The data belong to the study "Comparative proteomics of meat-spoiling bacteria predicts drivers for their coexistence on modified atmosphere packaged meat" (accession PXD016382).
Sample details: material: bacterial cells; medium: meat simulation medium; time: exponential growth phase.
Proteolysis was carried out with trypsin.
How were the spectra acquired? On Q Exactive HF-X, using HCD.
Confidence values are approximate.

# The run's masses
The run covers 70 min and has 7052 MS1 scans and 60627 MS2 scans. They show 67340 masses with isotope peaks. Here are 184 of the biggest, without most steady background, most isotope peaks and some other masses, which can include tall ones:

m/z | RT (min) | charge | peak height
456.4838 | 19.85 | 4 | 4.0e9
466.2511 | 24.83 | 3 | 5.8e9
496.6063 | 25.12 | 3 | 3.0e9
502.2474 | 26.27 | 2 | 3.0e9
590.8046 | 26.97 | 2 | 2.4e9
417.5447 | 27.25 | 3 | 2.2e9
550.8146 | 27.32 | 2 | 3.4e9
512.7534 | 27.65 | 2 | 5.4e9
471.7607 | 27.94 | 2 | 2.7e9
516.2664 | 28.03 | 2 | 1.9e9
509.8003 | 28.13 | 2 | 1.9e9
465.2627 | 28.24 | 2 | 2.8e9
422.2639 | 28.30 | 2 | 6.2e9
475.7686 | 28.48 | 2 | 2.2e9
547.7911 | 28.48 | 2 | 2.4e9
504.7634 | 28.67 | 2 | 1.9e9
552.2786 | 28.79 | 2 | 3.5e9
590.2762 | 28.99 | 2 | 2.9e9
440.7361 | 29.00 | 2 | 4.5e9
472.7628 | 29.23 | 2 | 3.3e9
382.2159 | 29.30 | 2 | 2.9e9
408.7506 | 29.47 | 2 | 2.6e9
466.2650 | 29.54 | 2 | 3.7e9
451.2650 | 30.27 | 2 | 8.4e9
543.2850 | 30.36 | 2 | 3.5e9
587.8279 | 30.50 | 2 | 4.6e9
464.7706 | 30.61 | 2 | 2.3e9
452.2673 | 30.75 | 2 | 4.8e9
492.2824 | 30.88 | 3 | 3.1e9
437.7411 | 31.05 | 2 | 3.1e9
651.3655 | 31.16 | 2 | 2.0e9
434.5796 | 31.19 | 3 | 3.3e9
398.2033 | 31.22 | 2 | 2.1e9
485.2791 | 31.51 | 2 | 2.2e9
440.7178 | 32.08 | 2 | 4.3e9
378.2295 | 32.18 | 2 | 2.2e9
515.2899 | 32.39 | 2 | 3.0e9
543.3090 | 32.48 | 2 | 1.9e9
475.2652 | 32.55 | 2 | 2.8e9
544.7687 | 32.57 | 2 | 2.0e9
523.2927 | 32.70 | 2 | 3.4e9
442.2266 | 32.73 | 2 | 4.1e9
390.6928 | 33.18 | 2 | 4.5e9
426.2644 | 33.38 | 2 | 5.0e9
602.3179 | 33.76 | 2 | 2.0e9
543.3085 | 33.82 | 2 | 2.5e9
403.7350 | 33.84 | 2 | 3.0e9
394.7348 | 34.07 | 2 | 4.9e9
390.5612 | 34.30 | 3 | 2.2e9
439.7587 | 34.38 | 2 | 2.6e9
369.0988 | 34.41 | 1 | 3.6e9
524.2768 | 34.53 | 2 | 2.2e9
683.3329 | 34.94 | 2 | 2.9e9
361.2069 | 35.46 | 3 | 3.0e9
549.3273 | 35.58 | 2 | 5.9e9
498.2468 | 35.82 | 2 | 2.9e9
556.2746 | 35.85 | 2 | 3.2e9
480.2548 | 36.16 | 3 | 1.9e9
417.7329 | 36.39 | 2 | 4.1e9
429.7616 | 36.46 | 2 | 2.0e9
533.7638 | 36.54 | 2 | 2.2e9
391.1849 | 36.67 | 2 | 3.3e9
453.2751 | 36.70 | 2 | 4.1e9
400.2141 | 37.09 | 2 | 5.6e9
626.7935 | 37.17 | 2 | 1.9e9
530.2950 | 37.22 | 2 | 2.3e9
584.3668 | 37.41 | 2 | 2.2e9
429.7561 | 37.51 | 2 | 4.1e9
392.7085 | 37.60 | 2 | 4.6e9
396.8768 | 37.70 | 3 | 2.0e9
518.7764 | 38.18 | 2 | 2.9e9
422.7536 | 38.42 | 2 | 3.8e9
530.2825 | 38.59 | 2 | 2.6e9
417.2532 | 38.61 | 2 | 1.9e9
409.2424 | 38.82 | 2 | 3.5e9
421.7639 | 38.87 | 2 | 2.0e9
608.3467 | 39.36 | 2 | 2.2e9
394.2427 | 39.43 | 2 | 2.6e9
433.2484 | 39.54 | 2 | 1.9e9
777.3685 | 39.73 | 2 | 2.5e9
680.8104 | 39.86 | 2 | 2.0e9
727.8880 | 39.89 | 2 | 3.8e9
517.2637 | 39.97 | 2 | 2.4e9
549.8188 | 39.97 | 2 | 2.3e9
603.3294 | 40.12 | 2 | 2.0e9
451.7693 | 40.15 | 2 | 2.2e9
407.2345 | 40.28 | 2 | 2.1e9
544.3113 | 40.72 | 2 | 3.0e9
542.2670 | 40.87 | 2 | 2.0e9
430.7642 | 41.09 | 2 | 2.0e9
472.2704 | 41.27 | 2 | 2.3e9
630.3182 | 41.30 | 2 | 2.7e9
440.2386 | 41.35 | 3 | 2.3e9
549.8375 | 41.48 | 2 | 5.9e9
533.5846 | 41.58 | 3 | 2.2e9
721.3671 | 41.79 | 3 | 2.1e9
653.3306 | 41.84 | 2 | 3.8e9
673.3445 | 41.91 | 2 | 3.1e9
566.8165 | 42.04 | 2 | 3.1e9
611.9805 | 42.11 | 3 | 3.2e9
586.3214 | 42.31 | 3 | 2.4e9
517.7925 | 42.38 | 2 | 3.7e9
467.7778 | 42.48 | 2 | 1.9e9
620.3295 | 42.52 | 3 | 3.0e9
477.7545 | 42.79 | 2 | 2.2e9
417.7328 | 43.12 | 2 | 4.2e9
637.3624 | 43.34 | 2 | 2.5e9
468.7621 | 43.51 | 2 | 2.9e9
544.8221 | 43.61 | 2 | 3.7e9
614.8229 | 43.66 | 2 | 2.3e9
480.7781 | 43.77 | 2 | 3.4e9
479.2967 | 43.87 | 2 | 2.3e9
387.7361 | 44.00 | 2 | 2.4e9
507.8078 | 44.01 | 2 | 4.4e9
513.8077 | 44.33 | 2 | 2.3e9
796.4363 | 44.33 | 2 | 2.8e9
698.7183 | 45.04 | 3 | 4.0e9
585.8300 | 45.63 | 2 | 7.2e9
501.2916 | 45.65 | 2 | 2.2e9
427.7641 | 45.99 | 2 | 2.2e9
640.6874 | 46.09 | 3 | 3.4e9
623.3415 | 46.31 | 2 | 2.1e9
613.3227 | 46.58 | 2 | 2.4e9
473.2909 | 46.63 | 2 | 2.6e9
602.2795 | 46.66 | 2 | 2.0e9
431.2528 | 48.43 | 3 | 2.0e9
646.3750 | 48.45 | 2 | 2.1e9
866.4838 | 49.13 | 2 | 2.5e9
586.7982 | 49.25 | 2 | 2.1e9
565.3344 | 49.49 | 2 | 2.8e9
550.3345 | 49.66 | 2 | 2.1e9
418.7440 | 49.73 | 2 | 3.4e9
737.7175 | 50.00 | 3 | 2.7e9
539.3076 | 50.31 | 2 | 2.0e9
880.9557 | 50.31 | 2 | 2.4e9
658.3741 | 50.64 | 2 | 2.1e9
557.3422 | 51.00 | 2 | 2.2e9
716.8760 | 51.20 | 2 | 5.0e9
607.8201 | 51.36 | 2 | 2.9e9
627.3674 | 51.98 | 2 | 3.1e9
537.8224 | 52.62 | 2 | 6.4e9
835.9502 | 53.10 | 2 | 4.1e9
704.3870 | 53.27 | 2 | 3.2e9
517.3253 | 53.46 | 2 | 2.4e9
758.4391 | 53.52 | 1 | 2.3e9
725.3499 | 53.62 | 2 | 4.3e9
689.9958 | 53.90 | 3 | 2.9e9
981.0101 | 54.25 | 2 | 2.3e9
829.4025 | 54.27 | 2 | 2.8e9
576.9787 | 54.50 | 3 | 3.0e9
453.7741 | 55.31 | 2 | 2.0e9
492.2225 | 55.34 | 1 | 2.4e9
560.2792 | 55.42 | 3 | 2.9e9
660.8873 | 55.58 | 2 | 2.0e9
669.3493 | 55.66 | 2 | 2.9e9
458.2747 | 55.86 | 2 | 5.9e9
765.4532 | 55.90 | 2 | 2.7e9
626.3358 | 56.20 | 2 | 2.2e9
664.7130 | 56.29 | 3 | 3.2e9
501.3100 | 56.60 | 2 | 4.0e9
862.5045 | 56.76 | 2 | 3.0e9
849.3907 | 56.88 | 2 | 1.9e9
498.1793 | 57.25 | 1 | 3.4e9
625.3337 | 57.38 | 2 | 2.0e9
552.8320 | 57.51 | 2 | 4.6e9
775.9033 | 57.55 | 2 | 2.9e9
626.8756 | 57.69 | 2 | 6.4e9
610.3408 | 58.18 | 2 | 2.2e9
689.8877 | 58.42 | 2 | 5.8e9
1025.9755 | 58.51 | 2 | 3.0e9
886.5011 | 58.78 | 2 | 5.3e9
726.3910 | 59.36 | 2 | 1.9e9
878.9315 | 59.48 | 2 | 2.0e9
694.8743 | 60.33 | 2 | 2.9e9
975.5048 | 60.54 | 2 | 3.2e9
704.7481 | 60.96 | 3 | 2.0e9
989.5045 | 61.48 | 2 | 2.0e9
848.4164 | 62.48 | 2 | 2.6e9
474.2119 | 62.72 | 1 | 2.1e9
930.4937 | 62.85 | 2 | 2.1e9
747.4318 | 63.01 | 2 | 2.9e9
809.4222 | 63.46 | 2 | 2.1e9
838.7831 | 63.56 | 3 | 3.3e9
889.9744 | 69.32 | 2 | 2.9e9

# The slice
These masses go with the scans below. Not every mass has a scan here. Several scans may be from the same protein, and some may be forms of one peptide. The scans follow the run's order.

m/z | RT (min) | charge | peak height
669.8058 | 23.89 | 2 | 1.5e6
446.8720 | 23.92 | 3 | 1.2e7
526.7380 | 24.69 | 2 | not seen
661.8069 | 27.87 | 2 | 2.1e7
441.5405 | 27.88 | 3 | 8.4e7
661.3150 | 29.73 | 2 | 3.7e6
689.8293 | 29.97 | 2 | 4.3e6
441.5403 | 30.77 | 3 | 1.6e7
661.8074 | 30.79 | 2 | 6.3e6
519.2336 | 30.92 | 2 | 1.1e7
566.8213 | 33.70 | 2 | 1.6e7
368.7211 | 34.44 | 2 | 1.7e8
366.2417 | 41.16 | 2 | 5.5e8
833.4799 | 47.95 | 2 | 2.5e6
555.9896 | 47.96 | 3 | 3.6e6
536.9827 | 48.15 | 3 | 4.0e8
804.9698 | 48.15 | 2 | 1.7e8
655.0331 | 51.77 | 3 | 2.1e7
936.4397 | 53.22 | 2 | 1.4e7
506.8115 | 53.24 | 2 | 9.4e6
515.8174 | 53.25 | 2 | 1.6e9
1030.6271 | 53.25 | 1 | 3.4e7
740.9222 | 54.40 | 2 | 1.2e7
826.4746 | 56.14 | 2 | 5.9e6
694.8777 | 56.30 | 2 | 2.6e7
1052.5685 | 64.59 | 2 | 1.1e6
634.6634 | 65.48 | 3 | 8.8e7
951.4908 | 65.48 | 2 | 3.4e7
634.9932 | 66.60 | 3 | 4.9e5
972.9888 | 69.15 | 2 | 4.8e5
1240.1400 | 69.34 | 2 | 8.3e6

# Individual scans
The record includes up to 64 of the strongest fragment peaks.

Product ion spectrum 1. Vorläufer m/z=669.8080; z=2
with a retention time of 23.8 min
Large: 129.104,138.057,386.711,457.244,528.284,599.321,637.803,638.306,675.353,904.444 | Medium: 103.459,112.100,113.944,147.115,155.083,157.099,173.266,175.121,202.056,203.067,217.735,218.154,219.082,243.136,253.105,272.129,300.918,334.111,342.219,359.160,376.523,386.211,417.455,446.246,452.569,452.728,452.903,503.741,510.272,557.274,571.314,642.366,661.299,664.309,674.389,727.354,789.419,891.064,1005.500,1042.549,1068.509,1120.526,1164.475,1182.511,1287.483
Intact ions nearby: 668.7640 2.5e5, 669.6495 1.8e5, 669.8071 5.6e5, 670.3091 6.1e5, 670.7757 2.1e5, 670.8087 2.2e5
Top hit: AM[+15.9949]DTN[+0.9840]DIEKER - almost certain, 99%
Protein: Large ribosomal subunit assembly factor BipA (typA, A0AB35FWT7)
Interpreted peaks:
y1	175.121
y5	674.389
y6	789.419
y7	904.444
y7++	452.728
y8	1005.500
y9	1120.526
b2	219.082
b3	334.111
b10	1164.475
y6-H2O++	386.211
b2-CH4SO	155.083
prec-CH4SO++	637.803
prec-NH3++	661.299
prec-CH4SO++ 13C	638.306

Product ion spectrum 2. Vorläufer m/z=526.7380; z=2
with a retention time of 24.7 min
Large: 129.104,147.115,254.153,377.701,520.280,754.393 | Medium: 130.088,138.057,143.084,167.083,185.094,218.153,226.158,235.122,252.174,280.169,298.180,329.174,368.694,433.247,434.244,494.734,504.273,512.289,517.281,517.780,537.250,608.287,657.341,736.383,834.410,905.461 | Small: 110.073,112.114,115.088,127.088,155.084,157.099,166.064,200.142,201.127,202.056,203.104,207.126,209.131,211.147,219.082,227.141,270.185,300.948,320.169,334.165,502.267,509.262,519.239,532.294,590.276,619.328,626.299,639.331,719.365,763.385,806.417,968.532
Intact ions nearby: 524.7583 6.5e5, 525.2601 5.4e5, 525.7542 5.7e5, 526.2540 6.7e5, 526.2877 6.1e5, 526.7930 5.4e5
Top hit: AM[+15.9949]DTNDIEK - highly likely, 90%
Protein: Large ribosomal subunit assembly factor BipA (typA, A0AB35FWT7)
Interpreted peaks:
y1	147.115
y4	504.273
y6	719.365
b2	219.082
y1-NH3	130.088
prec-CH4SO++	494.734

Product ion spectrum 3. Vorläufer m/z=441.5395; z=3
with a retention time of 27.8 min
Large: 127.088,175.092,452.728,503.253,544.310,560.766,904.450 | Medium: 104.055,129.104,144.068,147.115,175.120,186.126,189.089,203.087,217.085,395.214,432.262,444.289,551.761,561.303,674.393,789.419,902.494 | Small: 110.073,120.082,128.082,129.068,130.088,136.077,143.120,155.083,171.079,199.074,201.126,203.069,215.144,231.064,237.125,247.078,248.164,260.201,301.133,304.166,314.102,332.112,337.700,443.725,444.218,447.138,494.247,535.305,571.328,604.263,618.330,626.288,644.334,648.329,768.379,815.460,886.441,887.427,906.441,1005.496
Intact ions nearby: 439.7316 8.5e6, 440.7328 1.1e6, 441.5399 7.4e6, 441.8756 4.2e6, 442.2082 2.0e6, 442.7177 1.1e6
Relative to scan 1, the neutral mass is about 16.00 Da lighter. Shared peaks include scan 1's y1, y5, y6, y7, y7++ and y8.
Top hit: AMDTN[+0.9840]DIEKER - almost certain, 99%
Protein: Large ribosomal subunit assembly factor BipA (typA, A0AB35FWT7)
Interpreted peaks:
y1	175.120
y2	304.166
y3	432.262
y4	561.303
y5	674.393
y5++	337.700
y6	789.419
y6++	395.214
y7	904.450
y7++	452.728
y8	1005.496
y8++	503.253
y9++	560.766
y10++	626.288
b2	203.087
y7-H2O	886.441
y7-NH3	887.427
y7-H2O++	443.725
y7-NH3++	444.218
y8-H2O++	494.247
y9-H2O++	551.761
a2	175.092
internal-DT-CO	189.089
internal-DT-H2O	199.074
internal-N[+0.9840]D-CO	203.069
internal-DT	217.085
internal-N[+0.9840]D	231.064
internal-MD	247.078
internal-DTN[+0.9840]-H2O	314.102
internal-DTN[+0.9840]	332.112
internal-DTN[+0.9840]D	447.138
M immonium	104.055

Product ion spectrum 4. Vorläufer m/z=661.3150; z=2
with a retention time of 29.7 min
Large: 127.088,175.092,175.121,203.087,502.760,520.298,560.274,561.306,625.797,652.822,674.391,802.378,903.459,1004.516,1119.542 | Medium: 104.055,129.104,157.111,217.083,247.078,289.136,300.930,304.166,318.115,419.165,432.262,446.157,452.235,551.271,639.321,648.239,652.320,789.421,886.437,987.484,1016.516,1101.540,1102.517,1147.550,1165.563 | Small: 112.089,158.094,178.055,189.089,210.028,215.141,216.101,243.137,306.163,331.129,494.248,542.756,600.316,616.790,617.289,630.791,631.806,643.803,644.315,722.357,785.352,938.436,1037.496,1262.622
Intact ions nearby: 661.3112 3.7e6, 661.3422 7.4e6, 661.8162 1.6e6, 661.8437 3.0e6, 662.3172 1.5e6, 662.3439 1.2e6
Compared with scan 3, the neutral mass is about 0.98 Da lighter. Recurring here: scan 3's b2, y1, y2, y3, y4, y5 and y6. Moved by the same mass, divided by the ion's charge: scan 3's y7 to 903.459, y7++ to 452.235, y8 to 1004.516, y8++ to 502.760, y9++ to 560.274.
Top hit: AMDTNDIEKER - almost certain, 99%
Protein: Large ribosomal subunit assembly factor BipA (typA, A0AB35FWT7)
Interpreted peaks:
y1	175.121
y2	304.166
y3	432.262
y4	561.306
y5	674.391
y6	789.421
y7	903.459
y7++	452.235
y8	1004.516
y8++	502.760
y9	1119.542
y9++	560.274
y10++	625.797
b2	203.087
b3	318.115
b4	419.165
b6	648.239
y1-H2O	157.111
y1-NH3	158.094
y7-NH3	886.437
y8-NH3	987.484
y8-NH3++	494.248
y9-H2O	1101.540
y9-NH3	1102.517
y9-H2O++	551.271
y10-H2O++	616.790
y10-NH3++	617.289
a2	175.092
internal-DT-CO	189.089
internal-IE-CO	215.141
internal-TN	216.101
internal-DT	217.083
internal-IE	243.137
internal-MD	247.078
internal-DTN	331.129
internal-DTND	446.157
M immonium	104.055
R-NH3 immonium	112.089
Likely also present: RQVSESDTIMR (2+, m/z 661.34): y2 306.163, y4 520.298, b5 600.316, y6 722.357, b7 802.378, y8 938.436, b9 1016.516, b10 1147.550, y10 1165.563

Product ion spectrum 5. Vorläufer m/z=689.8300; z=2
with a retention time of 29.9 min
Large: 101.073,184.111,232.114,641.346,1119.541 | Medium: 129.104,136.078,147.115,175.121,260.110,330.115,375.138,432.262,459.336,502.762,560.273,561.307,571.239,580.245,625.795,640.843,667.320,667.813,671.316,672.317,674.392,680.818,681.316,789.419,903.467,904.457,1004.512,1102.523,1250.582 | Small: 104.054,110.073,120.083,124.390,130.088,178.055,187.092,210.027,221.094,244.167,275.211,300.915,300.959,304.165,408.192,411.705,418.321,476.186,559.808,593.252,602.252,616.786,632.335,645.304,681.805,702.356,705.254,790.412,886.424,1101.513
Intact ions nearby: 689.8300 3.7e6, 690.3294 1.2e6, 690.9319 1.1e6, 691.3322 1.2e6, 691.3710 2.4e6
Compared with scan 4, this peptide measures about 57.03 Da heavier. The peaks in common include that scan's y5, y6, y7, y8, y8++, y9, y9++ and y10++. Shifted by that mass: scan 4's b2 to 260.110, b3 to 375.138, b4 to 476.186, b6 to 705.254.
Top hit: [+57.0215]-AMDTNDIEKER - more likely than not, 75%
Protein: Large ribosomal subunit assembly factor BipA (typA, A0AB35FWT7), if the peptide is right
Interpreted peaks:
y1	175.121
y2	304.165
y3	432.262
y4	561.307
y5	674.392
y6	789.419
y7	903.467
y8	1004.512
y8++	502.762
y9	1119.541
y9++	560.273
y10	1250.582
y10++	625.795
b2	260.110
b3	375.138
b4	476.186
b6	705.254
y9-NH3	1102.523
y10-H2O++	616.786
a1	101.073
a2	232.114
prec-H2O++	680.818
prec-NH3++	681.316
M immonium	104.054

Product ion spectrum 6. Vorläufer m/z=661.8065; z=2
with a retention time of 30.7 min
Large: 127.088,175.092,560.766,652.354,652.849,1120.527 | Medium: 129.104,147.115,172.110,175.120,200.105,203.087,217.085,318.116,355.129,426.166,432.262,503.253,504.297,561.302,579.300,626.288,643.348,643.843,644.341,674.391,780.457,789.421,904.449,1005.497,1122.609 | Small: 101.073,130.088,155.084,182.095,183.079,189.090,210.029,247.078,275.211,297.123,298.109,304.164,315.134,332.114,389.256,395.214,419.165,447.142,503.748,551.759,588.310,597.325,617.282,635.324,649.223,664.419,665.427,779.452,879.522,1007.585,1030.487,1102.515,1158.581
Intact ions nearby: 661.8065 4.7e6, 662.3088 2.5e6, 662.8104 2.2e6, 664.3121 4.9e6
The same neutral mass as scan 3, in a different charge state, but 3 min later. Shared peaks include scan 3's y5, y6, y6++, y7, y8, y8++, y9++ and y10++.
Top hit: AMDTN[+0.9840]DIEKER - almost certain, 99%
Protein: Large ribosomal subunit assembly factor BipA (typA, A0AB35FWT7)
Interpreted peaks:
y1	175.120
y2	304.164
y3	432.262
y4	561.302
y5	674.391
y6	789.421
y6++	395.214
y7	904.449
y8	1005.497
y8++	503.253
y9	1120.527
y9++	560.766
y10++	626.288
b2	203.087
b3	318.116
b4	419.165
b6	649.223
y9-H2O	1102.515
y9-H2O++	551.759
y10-H2O++	617.282
a2	175.092
internal-DT-CO	189.090
internal-DT	217.085
internal-MD	247.078
internal-DTN[+0.9840]	332.114
internal-DTN[+0.9840]D	447.142

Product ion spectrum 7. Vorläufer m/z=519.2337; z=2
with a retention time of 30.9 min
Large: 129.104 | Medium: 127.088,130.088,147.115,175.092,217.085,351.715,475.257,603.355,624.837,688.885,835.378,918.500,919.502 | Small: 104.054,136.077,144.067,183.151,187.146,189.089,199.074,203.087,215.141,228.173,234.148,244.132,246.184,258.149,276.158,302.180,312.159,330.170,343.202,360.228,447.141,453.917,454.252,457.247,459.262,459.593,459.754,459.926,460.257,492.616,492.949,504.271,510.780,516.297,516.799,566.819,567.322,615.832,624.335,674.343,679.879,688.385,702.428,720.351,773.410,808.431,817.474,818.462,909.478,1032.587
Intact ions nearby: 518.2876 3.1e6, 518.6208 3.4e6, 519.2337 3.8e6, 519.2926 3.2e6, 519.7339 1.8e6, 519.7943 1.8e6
Relative to scan 3, this peptide measures about 285.14 Da lighter. The peaks in common include scan 3's b2. Shifted by that mass: that scan's y3 to 147.115 (y1 here), y4 to 276.158 (y2 here), y6 to 504.271 (y4 here), y8 to 720.351 (y6 here).
Top hit: AMDTN[+0.9840]DIEK - more likely than not, 80%
Protein: Large ribosomal subunit assembly factor BipA (typA, A0AB35FWT7), if the peptide is right
Interpreted peaks:
y1	147.115
y2	276.158
y4	504.271
y6	720.351
y7	835.378
b2	203.087
y1-H2O	129.104
y1-NH3	130.088
y2-H2O	258.149
a2	175.092
M immonium	104.054

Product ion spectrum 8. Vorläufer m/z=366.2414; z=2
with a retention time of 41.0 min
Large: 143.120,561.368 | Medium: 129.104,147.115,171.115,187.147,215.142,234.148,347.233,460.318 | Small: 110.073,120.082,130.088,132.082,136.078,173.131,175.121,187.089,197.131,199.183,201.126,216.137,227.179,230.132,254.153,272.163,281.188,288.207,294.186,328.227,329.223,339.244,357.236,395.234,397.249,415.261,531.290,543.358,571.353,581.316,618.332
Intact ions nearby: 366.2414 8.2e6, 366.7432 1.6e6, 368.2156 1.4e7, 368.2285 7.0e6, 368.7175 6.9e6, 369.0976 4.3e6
Top hit: GITILSK - more likely than not, 75%
Protein: Large ribosomal subunit assembly factor BipA (typA, A0AB35FWT7), if the peptide is right
Interpreted peaks:
y1	147.115
y2	234.148
y3	347.233
y4	460.318
y5	561.368
y5++	281.188
b2	171.115
b3	272.163
y1-H2O	129.104
y1-NH3	130.088
y2-H2O	216.137
y3-H2O	329.223
y5-H2O	543.358
b3-H2O	254.153
a2	143.120
prec-H2O++	357.236
internal-LS-CO	173.131
internal-IT-CO	187.147
internal-IT-H2O	197.131
internal-IL-CO	199.183
internal-LS	201.126
internal-IT	215.142
internal-IL	227.179
internal-ITI	328.227
internal-TILS	415.261

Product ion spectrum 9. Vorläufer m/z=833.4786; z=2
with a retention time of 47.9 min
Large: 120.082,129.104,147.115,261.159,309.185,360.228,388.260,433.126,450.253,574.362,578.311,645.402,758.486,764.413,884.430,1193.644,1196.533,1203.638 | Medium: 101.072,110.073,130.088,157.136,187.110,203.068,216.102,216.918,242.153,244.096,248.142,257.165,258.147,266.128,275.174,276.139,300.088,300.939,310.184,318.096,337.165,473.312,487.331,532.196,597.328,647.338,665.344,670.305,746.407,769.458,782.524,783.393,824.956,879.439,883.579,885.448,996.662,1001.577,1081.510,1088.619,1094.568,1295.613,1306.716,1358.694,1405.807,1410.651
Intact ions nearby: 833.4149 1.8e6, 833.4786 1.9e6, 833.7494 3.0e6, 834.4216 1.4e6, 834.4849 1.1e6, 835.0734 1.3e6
Top hit: [+57.0215]-AFEQHLTPIVIVNK - about even, 50%
Protein: Large ribosomal subunit assembly factor BipA (typA, A0AB35FWT7), if the peptide is right
Interpreted peaks:
y1	147.115
y2	261.159
y3	360.228
y4	473.312
y7	782.524
y8	883.579
y9	996.662
y13++	769.458
b2	276.139
b5	670.305
b6	783.393
b7	884.430
b9	1094.568
b10	1193.644
b10++	597.328
b11	1306.716
b12	1405.807
y1-H2O	129.104
y1-NH3	130.088
a1	101.072
a2	248.142
prec-NH3++	824.956
H immonium	110.073
F immonium	120.082

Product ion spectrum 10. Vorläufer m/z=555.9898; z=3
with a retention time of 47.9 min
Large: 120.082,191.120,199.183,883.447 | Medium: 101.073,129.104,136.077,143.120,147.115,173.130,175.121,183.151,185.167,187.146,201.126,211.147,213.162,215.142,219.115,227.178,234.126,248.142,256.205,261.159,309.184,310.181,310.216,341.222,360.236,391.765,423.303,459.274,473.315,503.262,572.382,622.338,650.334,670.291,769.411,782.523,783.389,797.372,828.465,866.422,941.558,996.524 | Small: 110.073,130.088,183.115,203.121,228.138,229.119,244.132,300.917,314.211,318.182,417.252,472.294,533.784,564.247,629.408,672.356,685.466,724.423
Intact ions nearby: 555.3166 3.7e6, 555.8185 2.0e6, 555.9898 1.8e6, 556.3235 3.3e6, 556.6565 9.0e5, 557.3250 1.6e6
Top hit: AFEQH[+57.0215]LTPIVIVNK - more likely than not, 65%; else AFE[+57.0215]QHLTPIVIVNK - less likely, 5%
The doubt is over which residue is modified.
Protein: Large ribosomal subunit assembly factor BipA (typA, A0AB35FWT7), if the peptide is right
Interpreted peaks, taking the likeliest candidate:
y1	147.115
y2	261.159
y4	473.315
y5	572.382
y6	685.466
y7	782.523
y7++	391.765
y12++	724.423
b2	219.115
b5	670.291
b6	783.389
y1-H2O	129.104
y1-NH3	130.088
y2-NH3	244.132
b7-H2O	866.422
a2	191.120
internal-PIV	310.216
internal-PIVI	423.303
Q immonium	101.073
H immonium	110.073
F immonium	120.082

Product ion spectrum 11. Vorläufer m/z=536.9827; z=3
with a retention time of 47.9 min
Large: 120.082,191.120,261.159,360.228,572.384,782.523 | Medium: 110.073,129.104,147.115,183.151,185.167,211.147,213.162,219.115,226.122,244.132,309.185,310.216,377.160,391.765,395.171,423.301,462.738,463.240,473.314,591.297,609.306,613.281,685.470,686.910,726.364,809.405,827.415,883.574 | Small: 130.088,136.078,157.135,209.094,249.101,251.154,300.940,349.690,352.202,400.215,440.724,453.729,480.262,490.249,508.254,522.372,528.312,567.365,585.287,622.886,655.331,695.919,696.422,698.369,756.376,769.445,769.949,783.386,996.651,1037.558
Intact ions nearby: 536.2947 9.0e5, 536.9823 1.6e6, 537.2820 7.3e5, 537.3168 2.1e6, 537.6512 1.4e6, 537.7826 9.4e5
Top hit: AFEQHLTPIVIVNK - almost certain, 99%
Protein: Large ribosomal subunit assembly factor BipA (typA, A0AB35FWT7)
Interpreted peaks:
y1	147.115
y2	261.159
y3	360.228
y4	473.314
y5	572.384
y6	685.470
y7	782.523
y7++	391.765
y8	883.574
y9	996.651
y10++	567.365
y12++	695.919
y13++	769.445
b2	219.115
b5	613.281
b6	726.364
b7	827.415
b8++	462.738
b9	1037.558
y1-H2O	129.104
y1-NH3	130.088
y2-NH3	244.132
y12-H2O++	686.910
b7-H2O	809.405
b8-H2O++	453.729
a2	191.120
a5	585.287
a6	698.369
internal-PI-CO	183.151
internal-IV-CO	185.167
internal-PI	211.147
internal-IV	213.162
internal-HL	251.154
internal-PIV	310.216
internal-HLT	352.202
internal-EQH-H2O	377.160
internal-EQH	395.171
internal-PIVI	423.301
internal-QHLT	480.262
internal-EQHL	508.254
internal-PIVIV	522.372
H immonium	110.073
F immonium	120.082
b8++ 13C	463.240
y12++ 13C	696.422
y13++ 13C	769.949

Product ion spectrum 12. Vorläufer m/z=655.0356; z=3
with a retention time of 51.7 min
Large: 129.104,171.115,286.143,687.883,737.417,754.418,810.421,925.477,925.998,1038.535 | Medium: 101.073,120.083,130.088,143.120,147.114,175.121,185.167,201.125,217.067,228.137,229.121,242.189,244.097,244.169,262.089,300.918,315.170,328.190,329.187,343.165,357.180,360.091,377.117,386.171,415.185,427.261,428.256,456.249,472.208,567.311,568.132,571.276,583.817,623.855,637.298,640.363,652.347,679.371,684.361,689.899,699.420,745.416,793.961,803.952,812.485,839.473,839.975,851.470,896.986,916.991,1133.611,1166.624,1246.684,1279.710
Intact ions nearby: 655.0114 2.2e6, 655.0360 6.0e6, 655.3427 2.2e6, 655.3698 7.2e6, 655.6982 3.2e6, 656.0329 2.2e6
Top hit: IGDAVEVLKLDGTTQTFR - highly likely, 90%
Protein: Large ribosomal subunit assembly factor BipA (typA, A0AB35FWT7)
Interpreted peaks:
y1	175.121
y5	652.347
y7	810.421
y9	1038.535
y10	1166.624
y10++	583.817
y11	1279.710
y11++	640.363
y12++	689.899
y13++	754.418
y14++	803.952
y15++	839.473
y16++	896.986
b2	171.115
b3	286.143
b4	357.180
b5	456.249
b7	684.361
y13-H2O++	745.416
y17-NH3++	916.991
a2	143.120
a4	329.187
a5	428.256
internal-VE-CO	201.125
internal-VE	229.121
internal-LK	242.189
internal-GDA	244.097
internal-VEV	328.190
internal-GDAV	343.165
internal-DAVE	415.185
Q immonium	101.073
F immonium	120.083
y15++ 13C	839.975

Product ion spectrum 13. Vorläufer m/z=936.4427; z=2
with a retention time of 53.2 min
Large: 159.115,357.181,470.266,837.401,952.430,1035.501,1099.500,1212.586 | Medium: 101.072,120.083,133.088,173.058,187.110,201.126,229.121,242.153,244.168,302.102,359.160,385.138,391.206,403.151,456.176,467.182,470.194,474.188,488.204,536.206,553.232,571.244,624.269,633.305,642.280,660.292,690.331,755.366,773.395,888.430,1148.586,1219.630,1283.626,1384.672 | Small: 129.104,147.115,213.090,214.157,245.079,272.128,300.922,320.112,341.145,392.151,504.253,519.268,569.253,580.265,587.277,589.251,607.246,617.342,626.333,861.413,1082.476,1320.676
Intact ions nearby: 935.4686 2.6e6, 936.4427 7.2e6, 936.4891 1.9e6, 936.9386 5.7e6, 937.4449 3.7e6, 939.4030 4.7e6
Top hit: SVGDETAIFDFGNQM[+15.9949]PK - almost certain, 99%
Protein: UPF0297 protein KII88_07000 (KII88_07000, A0AB35G033)
Interpreted peaks:
y1	147.115
y2	244.168
y3	391.206
y4	519.268
y5	633.305
y6	690.331
y7	837.401
y8	952.430
y9	1099.500
y10	1212.586
y11	1283.626
y12	1384.672
b2	187.110
b4	359.160
b5	488.204
b6	589.251
b7	660.292
y1-H2O	129.104
y6-CH4SO	626.333
y8-CH4SO	888.430
y9-CH4SO	1035.501
y9-NH3	1082.476
y10-CH4SO	1148.586
y11-CH4SO	1219.630
y12-CH4SO	1320.676
b4-H2O	341.145
b5-H2O	470.194
b6-H2O	571.244
b7-H2O	642.280
b8-H2O	755.366
a2	159.115
internal-GD	173.058
internal-DE	245.079
internal-VGD	272.128
internal-GDE	302.102
internal-GDET	403.151
Q immonium	101.072
F immonium	120.083

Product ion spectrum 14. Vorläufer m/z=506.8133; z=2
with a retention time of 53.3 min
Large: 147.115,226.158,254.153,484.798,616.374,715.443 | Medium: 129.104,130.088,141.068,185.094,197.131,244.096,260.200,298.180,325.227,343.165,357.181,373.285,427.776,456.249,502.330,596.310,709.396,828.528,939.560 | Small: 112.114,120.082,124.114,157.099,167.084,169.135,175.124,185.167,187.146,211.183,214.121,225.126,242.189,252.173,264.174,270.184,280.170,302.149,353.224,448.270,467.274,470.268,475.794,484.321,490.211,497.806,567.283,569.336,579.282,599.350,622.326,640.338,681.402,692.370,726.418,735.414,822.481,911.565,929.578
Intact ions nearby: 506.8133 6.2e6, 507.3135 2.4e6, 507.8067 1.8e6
Top hit: T[-18.0106]TLVNELLK - more likely than not, 75%; else TT[-18.0106]LVNELLK - less likely, 15%
The doubt is over which residue is modified.
Protein: Large ribosomal subunit assembly factor BipA (typA, A0AB35FWT7)
Interpreted peaks, taking the likeliest candidate:
y1	147.115
y2	260.200
y3	373.285
y4	502.330
y5	616.374
y6	715.443
y7	828.528
y8	929.578
b2	185.094
b3	298.180
b6	640.338
y1-H2O	129.104
y1-NH3	130.088
y2-H2O	242.189
y4-H2O	484.321
y5-NH3	599.350
y8-H2O	911.565
b2-H2O	167.084
b3-H2O	280.170
b6-H2O	622.326
b7-H2O	735.414
a2	157.099
a3	270.184
prec-H2O++	497.806
internal-VN	214.121
internal-NE	244.096
internal-VNE	343.165
internal-NEL	357.181
internal-LVNE	456.249
internal-NELL	470.268

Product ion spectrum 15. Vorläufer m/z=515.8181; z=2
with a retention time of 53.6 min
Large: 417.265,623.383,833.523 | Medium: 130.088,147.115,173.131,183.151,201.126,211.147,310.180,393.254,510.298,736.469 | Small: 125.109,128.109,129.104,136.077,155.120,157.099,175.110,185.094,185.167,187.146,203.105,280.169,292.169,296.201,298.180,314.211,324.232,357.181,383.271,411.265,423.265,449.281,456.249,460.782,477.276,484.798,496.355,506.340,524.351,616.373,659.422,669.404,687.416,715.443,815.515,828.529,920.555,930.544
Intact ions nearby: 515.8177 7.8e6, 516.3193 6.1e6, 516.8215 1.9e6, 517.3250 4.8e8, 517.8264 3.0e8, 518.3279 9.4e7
Top hit: TTLVNELLK - highly likely, 90%
Protein: Large ribosomal subunit assembly factor BipA (typA, A0AB35FWT7)
Interpreted peaks:
y1	147.115
y5	616.373
y6	715.443
y7	828.529
b2	203.105
y1-H2O	129.104
y1-NH3	130.088
b2-H2O	185.094
b3-H2O	298.180
a2	175.110

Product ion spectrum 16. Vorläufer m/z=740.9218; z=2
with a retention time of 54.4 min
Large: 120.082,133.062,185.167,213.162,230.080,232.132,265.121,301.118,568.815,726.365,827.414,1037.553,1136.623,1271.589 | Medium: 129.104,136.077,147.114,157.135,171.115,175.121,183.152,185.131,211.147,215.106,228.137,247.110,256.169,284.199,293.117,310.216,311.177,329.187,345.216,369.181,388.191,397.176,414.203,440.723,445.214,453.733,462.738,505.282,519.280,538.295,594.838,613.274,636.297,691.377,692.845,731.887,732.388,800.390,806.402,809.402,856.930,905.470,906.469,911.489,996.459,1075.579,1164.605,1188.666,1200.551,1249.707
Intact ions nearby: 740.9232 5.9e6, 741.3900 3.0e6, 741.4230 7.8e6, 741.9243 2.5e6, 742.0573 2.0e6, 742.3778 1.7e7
Against scan 11, the neutral mass is about 128.10 Da lighter. Shared peaks include that scan's b5, b6, b7, b8++ and b9. Shifted by that mass: that scan's y2 to 133.062 (y1 here), y3 to 232.132 (y2 here), y4 to 345.216 (y3 here).
Top hit: AFEQHLTPIVIVN - almost certain, 99%
Protein: Large ribosomal subunit assembly factor BipA (typA, A0AB35FWT7)
Interpreted peaks:
y1	133.062
y2	232.132
y3	345.216
b5	613.274
b6	726.365
b7	827.414
b8++	462.738
b9	1037.553
b9++	519.280
b10	1136.623
b10++	568.815
b11	1249.707
y2-NH3	215.106
b7-H2O	809.402
b8-H2O++	453.733
internal-PI-CO	183.152
internal-IV-CO	185.167
internal-PI	211.147
internal-IV	213.162
internal-PIV	310.216
F immonium	120.082

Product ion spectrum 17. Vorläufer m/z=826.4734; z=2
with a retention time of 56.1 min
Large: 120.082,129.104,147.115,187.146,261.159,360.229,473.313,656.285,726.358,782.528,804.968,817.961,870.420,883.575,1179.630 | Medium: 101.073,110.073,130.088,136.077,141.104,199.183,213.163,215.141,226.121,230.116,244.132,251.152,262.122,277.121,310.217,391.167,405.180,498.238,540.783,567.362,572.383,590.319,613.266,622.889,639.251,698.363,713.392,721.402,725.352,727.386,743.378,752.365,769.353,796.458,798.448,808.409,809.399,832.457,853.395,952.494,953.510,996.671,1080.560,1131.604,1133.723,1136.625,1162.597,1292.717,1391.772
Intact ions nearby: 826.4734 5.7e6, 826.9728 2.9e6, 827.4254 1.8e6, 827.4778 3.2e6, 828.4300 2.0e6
Relative to scan 11, this peptide measures about 43.01 Da heavier. Shared peaks include that scan's y1, y2, y3, y4, y5, y7, y8 and y10++. Moved by the same mass: scan 11's b2 to 262.122, b5 to 656.285, b7 to 870.420, b9 to 1080.560.
Top hit: [+43.0058]-AFEQHLTPIVIVNK - more likely than not, 75%
Protein: Large ribosomal subunit assembly factor BipA (typA, A0AB35FWT7), if the peptide is right
Interpreted peaks:
y1	147.115
y2	261.159
y3	360.229
y4	473.313
y5	572.383
y7	782.528
y8	883.575
y10	1133.723
y10++	567.362
b2	262.122
b3	391.167
b5	656.285
b7	870.420
b9	1080.560
b9++	540.783
b10	1179.630
b10++	590.319
b11	1292.717
y1-H2O	129.104
y1-NH3	130.088
y2-NH3	244.132
b7-NH3	853.395
b10-NH3	1162.597
prec-NH3++	817.961
internal-LT-CO	187.146
internal-IV	213.163
internal-LT	215.141
internal-HL	251.152
internal-FE	277.121
internal-PIV	310.217
internal-FEQ	405.180
Q immonium	101.073
H immonium	110.073
F immonium	120.082

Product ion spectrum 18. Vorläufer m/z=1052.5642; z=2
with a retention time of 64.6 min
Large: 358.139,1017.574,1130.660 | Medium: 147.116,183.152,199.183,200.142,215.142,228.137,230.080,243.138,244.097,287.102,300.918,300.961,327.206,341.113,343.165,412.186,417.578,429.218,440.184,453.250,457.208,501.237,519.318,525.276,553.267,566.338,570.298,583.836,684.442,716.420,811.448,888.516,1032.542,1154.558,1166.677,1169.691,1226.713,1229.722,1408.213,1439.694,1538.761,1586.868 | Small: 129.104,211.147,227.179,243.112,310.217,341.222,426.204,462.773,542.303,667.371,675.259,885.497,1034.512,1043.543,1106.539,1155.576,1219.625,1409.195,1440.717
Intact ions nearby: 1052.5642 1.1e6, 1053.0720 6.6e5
Top hit: PINQIVGYLMSGDPAYIPR - highly likely, 85%
Protein: UPF0297 protein KII88_07000 (KII88_07000, A0AB35G033)
Interpreted peaks:
y6	716.420
y10	1106.539
y11	1219.625
y13	1439.694
y14	1538.761
b2	211.147
b4	453.250
b5	566.338
b8	885.497
a2	183.152
prec-H2O++	1043.543

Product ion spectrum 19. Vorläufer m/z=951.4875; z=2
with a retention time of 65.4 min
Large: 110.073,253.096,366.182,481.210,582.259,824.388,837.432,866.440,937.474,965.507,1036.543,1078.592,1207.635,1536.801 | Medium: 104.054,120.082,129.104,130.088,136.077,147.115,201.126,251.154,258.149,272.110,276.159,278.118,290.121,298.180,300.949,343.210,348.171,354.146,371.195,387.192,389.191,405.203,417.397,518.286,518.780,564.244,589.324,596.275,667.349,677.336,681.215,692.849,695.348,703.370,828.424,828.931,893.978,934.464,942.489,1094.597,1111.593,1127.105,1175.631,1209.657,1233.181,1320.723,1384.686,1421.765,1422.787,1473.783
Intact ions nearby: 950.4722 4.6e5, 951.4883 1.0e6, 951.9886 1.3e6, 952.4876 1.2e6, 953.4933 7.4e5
Top hit: DIHDTLEIVYNALEEK - almost certain, 99%
Protein: UPF0297 protein KII88_07000 (KII88_07000, A0AB35G033)
Interpreted peaks:
y1	147.115
y2	276.159
y3	405.203
y4	518.286
y5	589.324
y6	703.370
y7	866.440
y8	965.507
y9	1078.592
y10	1207.635
y11	1320.723
y12	1421.765
y13	1536.801
y14++	837.432
y15++	893.978
b3	366.182
b4	481.210
b5	582.259
b6	695.348
b7	824.388
b8	937.474
b9	1036.543
b9++	518.780
b12	1384.686
b12++	692.849
y1-H2O	129.104
y1-NH3	130.088
y2-H2O	258.149
y3-H2O	387.192
y14-H2O++	828.424
b3-H2O	348.171
b5-H2O	564.244
b6-H2O	677.336
a2	201.126
a6	667.349
prec-H2O++	942.489
internal-IH	251.154
internal-HD	253.096
internal-YN	278.118
internal-HDT	354.146
H immonium	110.073
Y immonium	136.077
y14-H2O++ 13C	828.931

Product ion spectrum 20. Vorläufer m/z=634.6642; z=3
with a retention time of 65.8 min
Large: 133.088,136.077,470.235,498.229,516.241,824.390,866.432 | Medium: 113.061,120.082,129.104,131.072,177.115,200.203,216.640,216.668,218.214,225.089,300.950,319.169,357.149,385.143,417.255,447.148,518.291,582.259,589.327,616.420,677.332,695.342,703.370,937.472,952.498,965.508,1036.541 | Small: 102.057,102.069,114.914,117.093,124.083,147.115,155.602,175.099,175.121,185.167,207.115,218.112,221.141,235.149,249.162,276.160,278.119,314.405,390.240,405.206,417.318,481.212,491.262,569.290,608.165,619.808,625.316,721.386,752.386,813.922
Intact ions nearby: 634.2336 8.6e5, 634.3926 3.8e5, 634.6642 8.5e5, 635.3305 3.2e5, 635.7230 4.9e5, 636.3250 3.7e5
Same neutral mass as scan 19, at another charge and at about the same time. The peaks in common include that scan's y1, y2, y3, y4, y5, y6, y7 and y8.
Top hit: DIHDTLEIVYNALEEK - almost certain, 99%
Protein: UPF0297 protein KII88_07000 (KII88_07000, A0AB35G033)
Interpreted peaks:
y1	147.115
y2	276.160
y3	405.206
y4	518.291
y5	589.327
y6	703.370
y7	866.432
y8	965.508
b4	481.212
b5	582.259
b6	695.342
b7	824.390
b8	937.472
b9	1036.541
b14++	813.922
y1-H2O	129.104
b6-H2O	677.332
E immonium	102.057
Y immonium	136.077

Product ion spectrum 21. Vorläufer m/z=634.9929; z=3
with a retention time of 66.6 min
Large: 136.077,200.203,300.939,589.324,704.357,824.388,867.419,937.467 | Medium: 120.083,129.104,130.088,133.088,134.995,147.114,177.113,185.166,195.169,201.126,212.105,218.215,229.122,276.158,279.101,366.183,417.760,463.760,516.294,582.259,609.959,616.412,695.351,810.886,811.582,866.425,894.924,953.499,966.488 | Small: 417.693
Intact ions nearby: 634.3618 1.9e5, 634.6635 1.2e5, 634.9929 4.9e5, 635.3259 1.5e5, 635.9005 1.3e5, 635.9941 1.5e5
Relative to scan 20, the neutral mass is about 0.99 Da heavier. Shared peaks include that scan's b5, b6, b7, b8, y1, y2 and y5. Moved by the same mass: that scan's y6 to 704.357, y7 to 867.419, y8 to 966.488.
Top hit: DIHDTLEIVYN[+0.9840]ALEEK - almost certain, 99%
Protein: UPF0297 protein KII88_07000 (KII88_07000, A0AB35G033)
Interpreted peaks:
y1	147.114
y2	276.158
y5	589.324
y6	704.357
y7	867.419
y8	966.488
b2	229.122
b3	366.183
b5	582.259
b6	695.351
b7	824.388
b8	937.467
y1-H2O	129.104
y1-NH3	130.088
a2	201.126
internal-YN[+0.9840]	279.101
Y immonium	136.077

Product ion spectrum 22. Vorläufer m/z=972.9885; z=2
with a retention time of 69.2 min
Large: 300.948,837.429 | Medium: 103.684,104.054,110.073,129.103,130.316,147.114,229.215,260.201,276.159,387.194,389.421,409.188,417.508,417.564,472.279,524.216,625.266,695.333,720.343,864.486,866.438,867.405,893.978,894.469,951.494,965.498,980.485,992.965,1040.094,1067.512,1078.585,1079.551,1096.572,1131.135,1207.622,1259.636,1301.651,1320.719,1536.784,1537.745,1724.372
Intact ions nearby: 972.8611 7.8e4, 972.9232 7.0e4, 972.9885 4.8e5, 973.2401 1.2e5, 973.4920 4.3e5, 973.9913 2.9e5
Compared with scan 20, this peptide measures about 42.99 Da heavier. Recurring here: that scan's y1, y2, y7 and y8. Moved by the same mass: scan 20's b4 to 524.216, b5 to 625.266, b8 to 980.485, b9 to 1079.551.
Top hit: [+43.0058]-DIHDTLEIVYNALEEK - highly likely, 90%
Protein: UPF0297 protein KII88_07000 (KII88_07000, A0AB35G033)
Interpreted peaks:
y1	147.114
y2	276.159
y7	866.438
y8	965.498
y9	1078.585
y10	1207.622
y11	1320.719
y13	1536.784
y14++	837.429
y15++	893.978
b3	409.188
b4	524.216
b5	625.266
b7	867.405
b8	980.485
b9	1079.551
y1-H2O	129.103
y3-H2O	387.194
b6-H2O	720.343
H immonium	110.073

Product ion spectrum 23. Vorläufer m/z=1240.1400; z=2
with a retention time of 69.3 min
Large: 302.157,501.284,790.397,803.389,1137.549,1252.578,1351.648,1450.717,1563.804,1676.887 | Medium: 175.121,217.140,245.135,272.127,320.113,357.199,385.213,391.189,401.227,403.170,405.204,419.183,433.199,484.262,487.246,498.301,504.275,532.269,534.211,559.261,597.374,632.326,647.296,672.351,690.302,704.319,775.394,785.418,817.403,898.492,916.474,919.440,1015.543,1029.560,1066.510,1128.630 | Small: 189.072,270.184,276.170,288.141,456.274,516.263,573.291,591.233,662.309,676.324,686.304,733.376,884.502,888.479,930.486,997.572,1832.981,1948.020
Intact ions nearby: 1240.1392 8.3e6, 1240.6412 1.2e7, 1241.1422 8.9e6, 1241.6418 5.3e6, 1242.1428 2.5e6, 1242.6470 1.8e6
Top hit: IMGMVDGVLLVVDAFEGTMPQTR - almost certain, 99%
Protein: Large ribosomal subunit assembly factor BipA (typA, A0AB35FWT7)
Interpreted peaks:
y1	175.121
y2	276.170
y4	501.284
y5	632.326
y6	733.376
y7	790.397
y8	919.440
y9	1066.510
y10	1137.549
y11	1252.578
y12	1351.648
y12++	676.324
y13	1450.717
y14	1563.804
y15	1676.887
y16++	888.479
y17	1832.981
y18	1948.020
b2	245.135
b3	302.157
b4	433.199
b5	532.269
b6	647.296
b7	704.319
b8	803.389
b9	916.474
b10	1029.560
b11	1128.630
y4-NH3	484.262
b7-H2O	686.304
a2	217.140
a4	405.204
a5	504.275
a8	775.394
internal-MG	189.072
internal-GVL	270.184
internal-VDG	272.127
internal-GMV	288.141
internal-MGM	320.113
internal-DGVL	385.213
internal-GMVD	403.170
internal-MGMV	419.183

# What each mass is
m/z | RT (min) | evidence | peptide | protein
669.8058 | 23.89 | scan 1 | AM[+15.9949]DTN[+0.9840]DIEKER | typA
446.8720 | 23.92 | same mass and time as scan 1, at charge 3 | AM[+15.9949]DTN[+0.9840]DIEKER | typA
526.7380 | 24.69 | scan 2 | AM[+15.9949]DTNDIEK | typA
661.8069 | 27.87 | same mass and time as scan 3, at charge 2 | AMDTN[+0.9840]DIEKER | typA
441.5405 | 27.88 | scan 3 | AMDTN[+0.9840]DIEKER | typA
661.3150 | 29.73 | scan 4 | AMDTNDIEKER | typA
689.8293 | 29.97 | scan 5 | [+57.0215]-AMDTNDIEKER (uncertain) | typA, if the peptide is right
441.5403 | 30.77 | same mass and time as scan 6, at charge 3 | AMDTN[+0.9840]DIEKER | typA
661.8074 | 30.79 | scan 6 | AMDTN[+0.9840]DIEKER | typA
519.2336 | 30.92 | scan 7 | AMDTN[+0.9840]DIEK (uncertain) | typA, if the peptide is right
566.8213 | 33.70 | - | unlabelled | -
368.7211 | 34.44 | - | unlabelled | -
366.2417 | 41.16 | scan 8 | GITILSK (uncertain) | typA, if the peptide is right
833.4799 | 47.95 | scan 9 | [+57.0215]-AFEQHLTPIVIVNK (only a guess) | typA, if the peptide is right
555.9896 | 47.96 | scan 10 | AFEQH[+57.0215]LTPIVIVNK (uncertain) | typA, if the peptide is right
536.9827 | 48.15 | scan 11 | AFEQHLTPIVIVNK | typA
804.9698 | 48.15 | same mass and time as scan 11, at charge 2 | AFEQHLTPIVIVNK | typA
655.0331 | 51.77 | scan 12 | IGDAVEVLKLDGTTQTFR | typA
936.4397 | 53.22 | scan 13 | SVGDETAIFDFGNQM[+15.9949]PK | UPF0297 protein KII88_07000 (A0AB35G033)
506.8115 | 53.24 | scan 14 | T[-18.0106]TLVNELLK (site uncertain) | typA
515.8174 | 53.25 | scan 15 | TTLVNELLK | typA
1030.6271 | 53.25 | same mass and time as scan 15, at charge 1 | TTLVNELLK | typA
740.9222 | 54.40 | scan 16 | AFEQHLTPIVIVN | typA
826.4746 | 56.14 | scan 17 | [+43.0058]-AFEQHLTPIVIVNK (uncertain) | typA, if the peptide is right
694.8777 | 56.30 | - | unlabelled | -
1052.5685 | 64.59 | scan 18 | PINQIVGYLMSGDPAYIPR | UPF0297 protein KII88_07000 (A0AB35G033)
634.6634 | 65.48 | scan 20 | DIHDTLEIVYNALEEK | UPF0297 protein KII88_07000 (A0AB35G033)
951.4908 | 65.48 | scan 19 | DIHDTLEIVYNALEEK | UPF0297 protein KII88_07000 (A0AB35G033)
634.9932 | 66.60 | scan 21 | DIHDTLEIVYN[+0.9840]ALEEK | UPF0297 protein KII88_07000 (A0AB35G033)
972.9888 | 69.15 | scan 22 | [+43.0058]-DIHDTLEIVYNALEEK | UPF0297 protein KII88_07000 (A0AB35G033)
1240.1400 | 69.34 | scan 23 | IMGMVDGVLLVVDAFEGTMPQTR | typA

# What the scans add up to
- Scans 1, 2, 3, 4, 6, 11, 12, 14, 15, 16 and 23: 7 peptides of Large ribosomal subunit assembly factor BipA (typA, A0AB35FWT7). These scans cover residues 21-29, 44-54, 90-112, 118-131 and 237-254 of its 613 residues. Scans 5, 7, 8, 9, 10 and 17 may belong here too.
- Scans 13, 18, 19, 20, 21 and 22: 3 peptides of UPF0297 protein KII88_07000 (KII88_07000, A0AB35G033). These scans cover residues 2-34 and 38-56 of its 83 residues.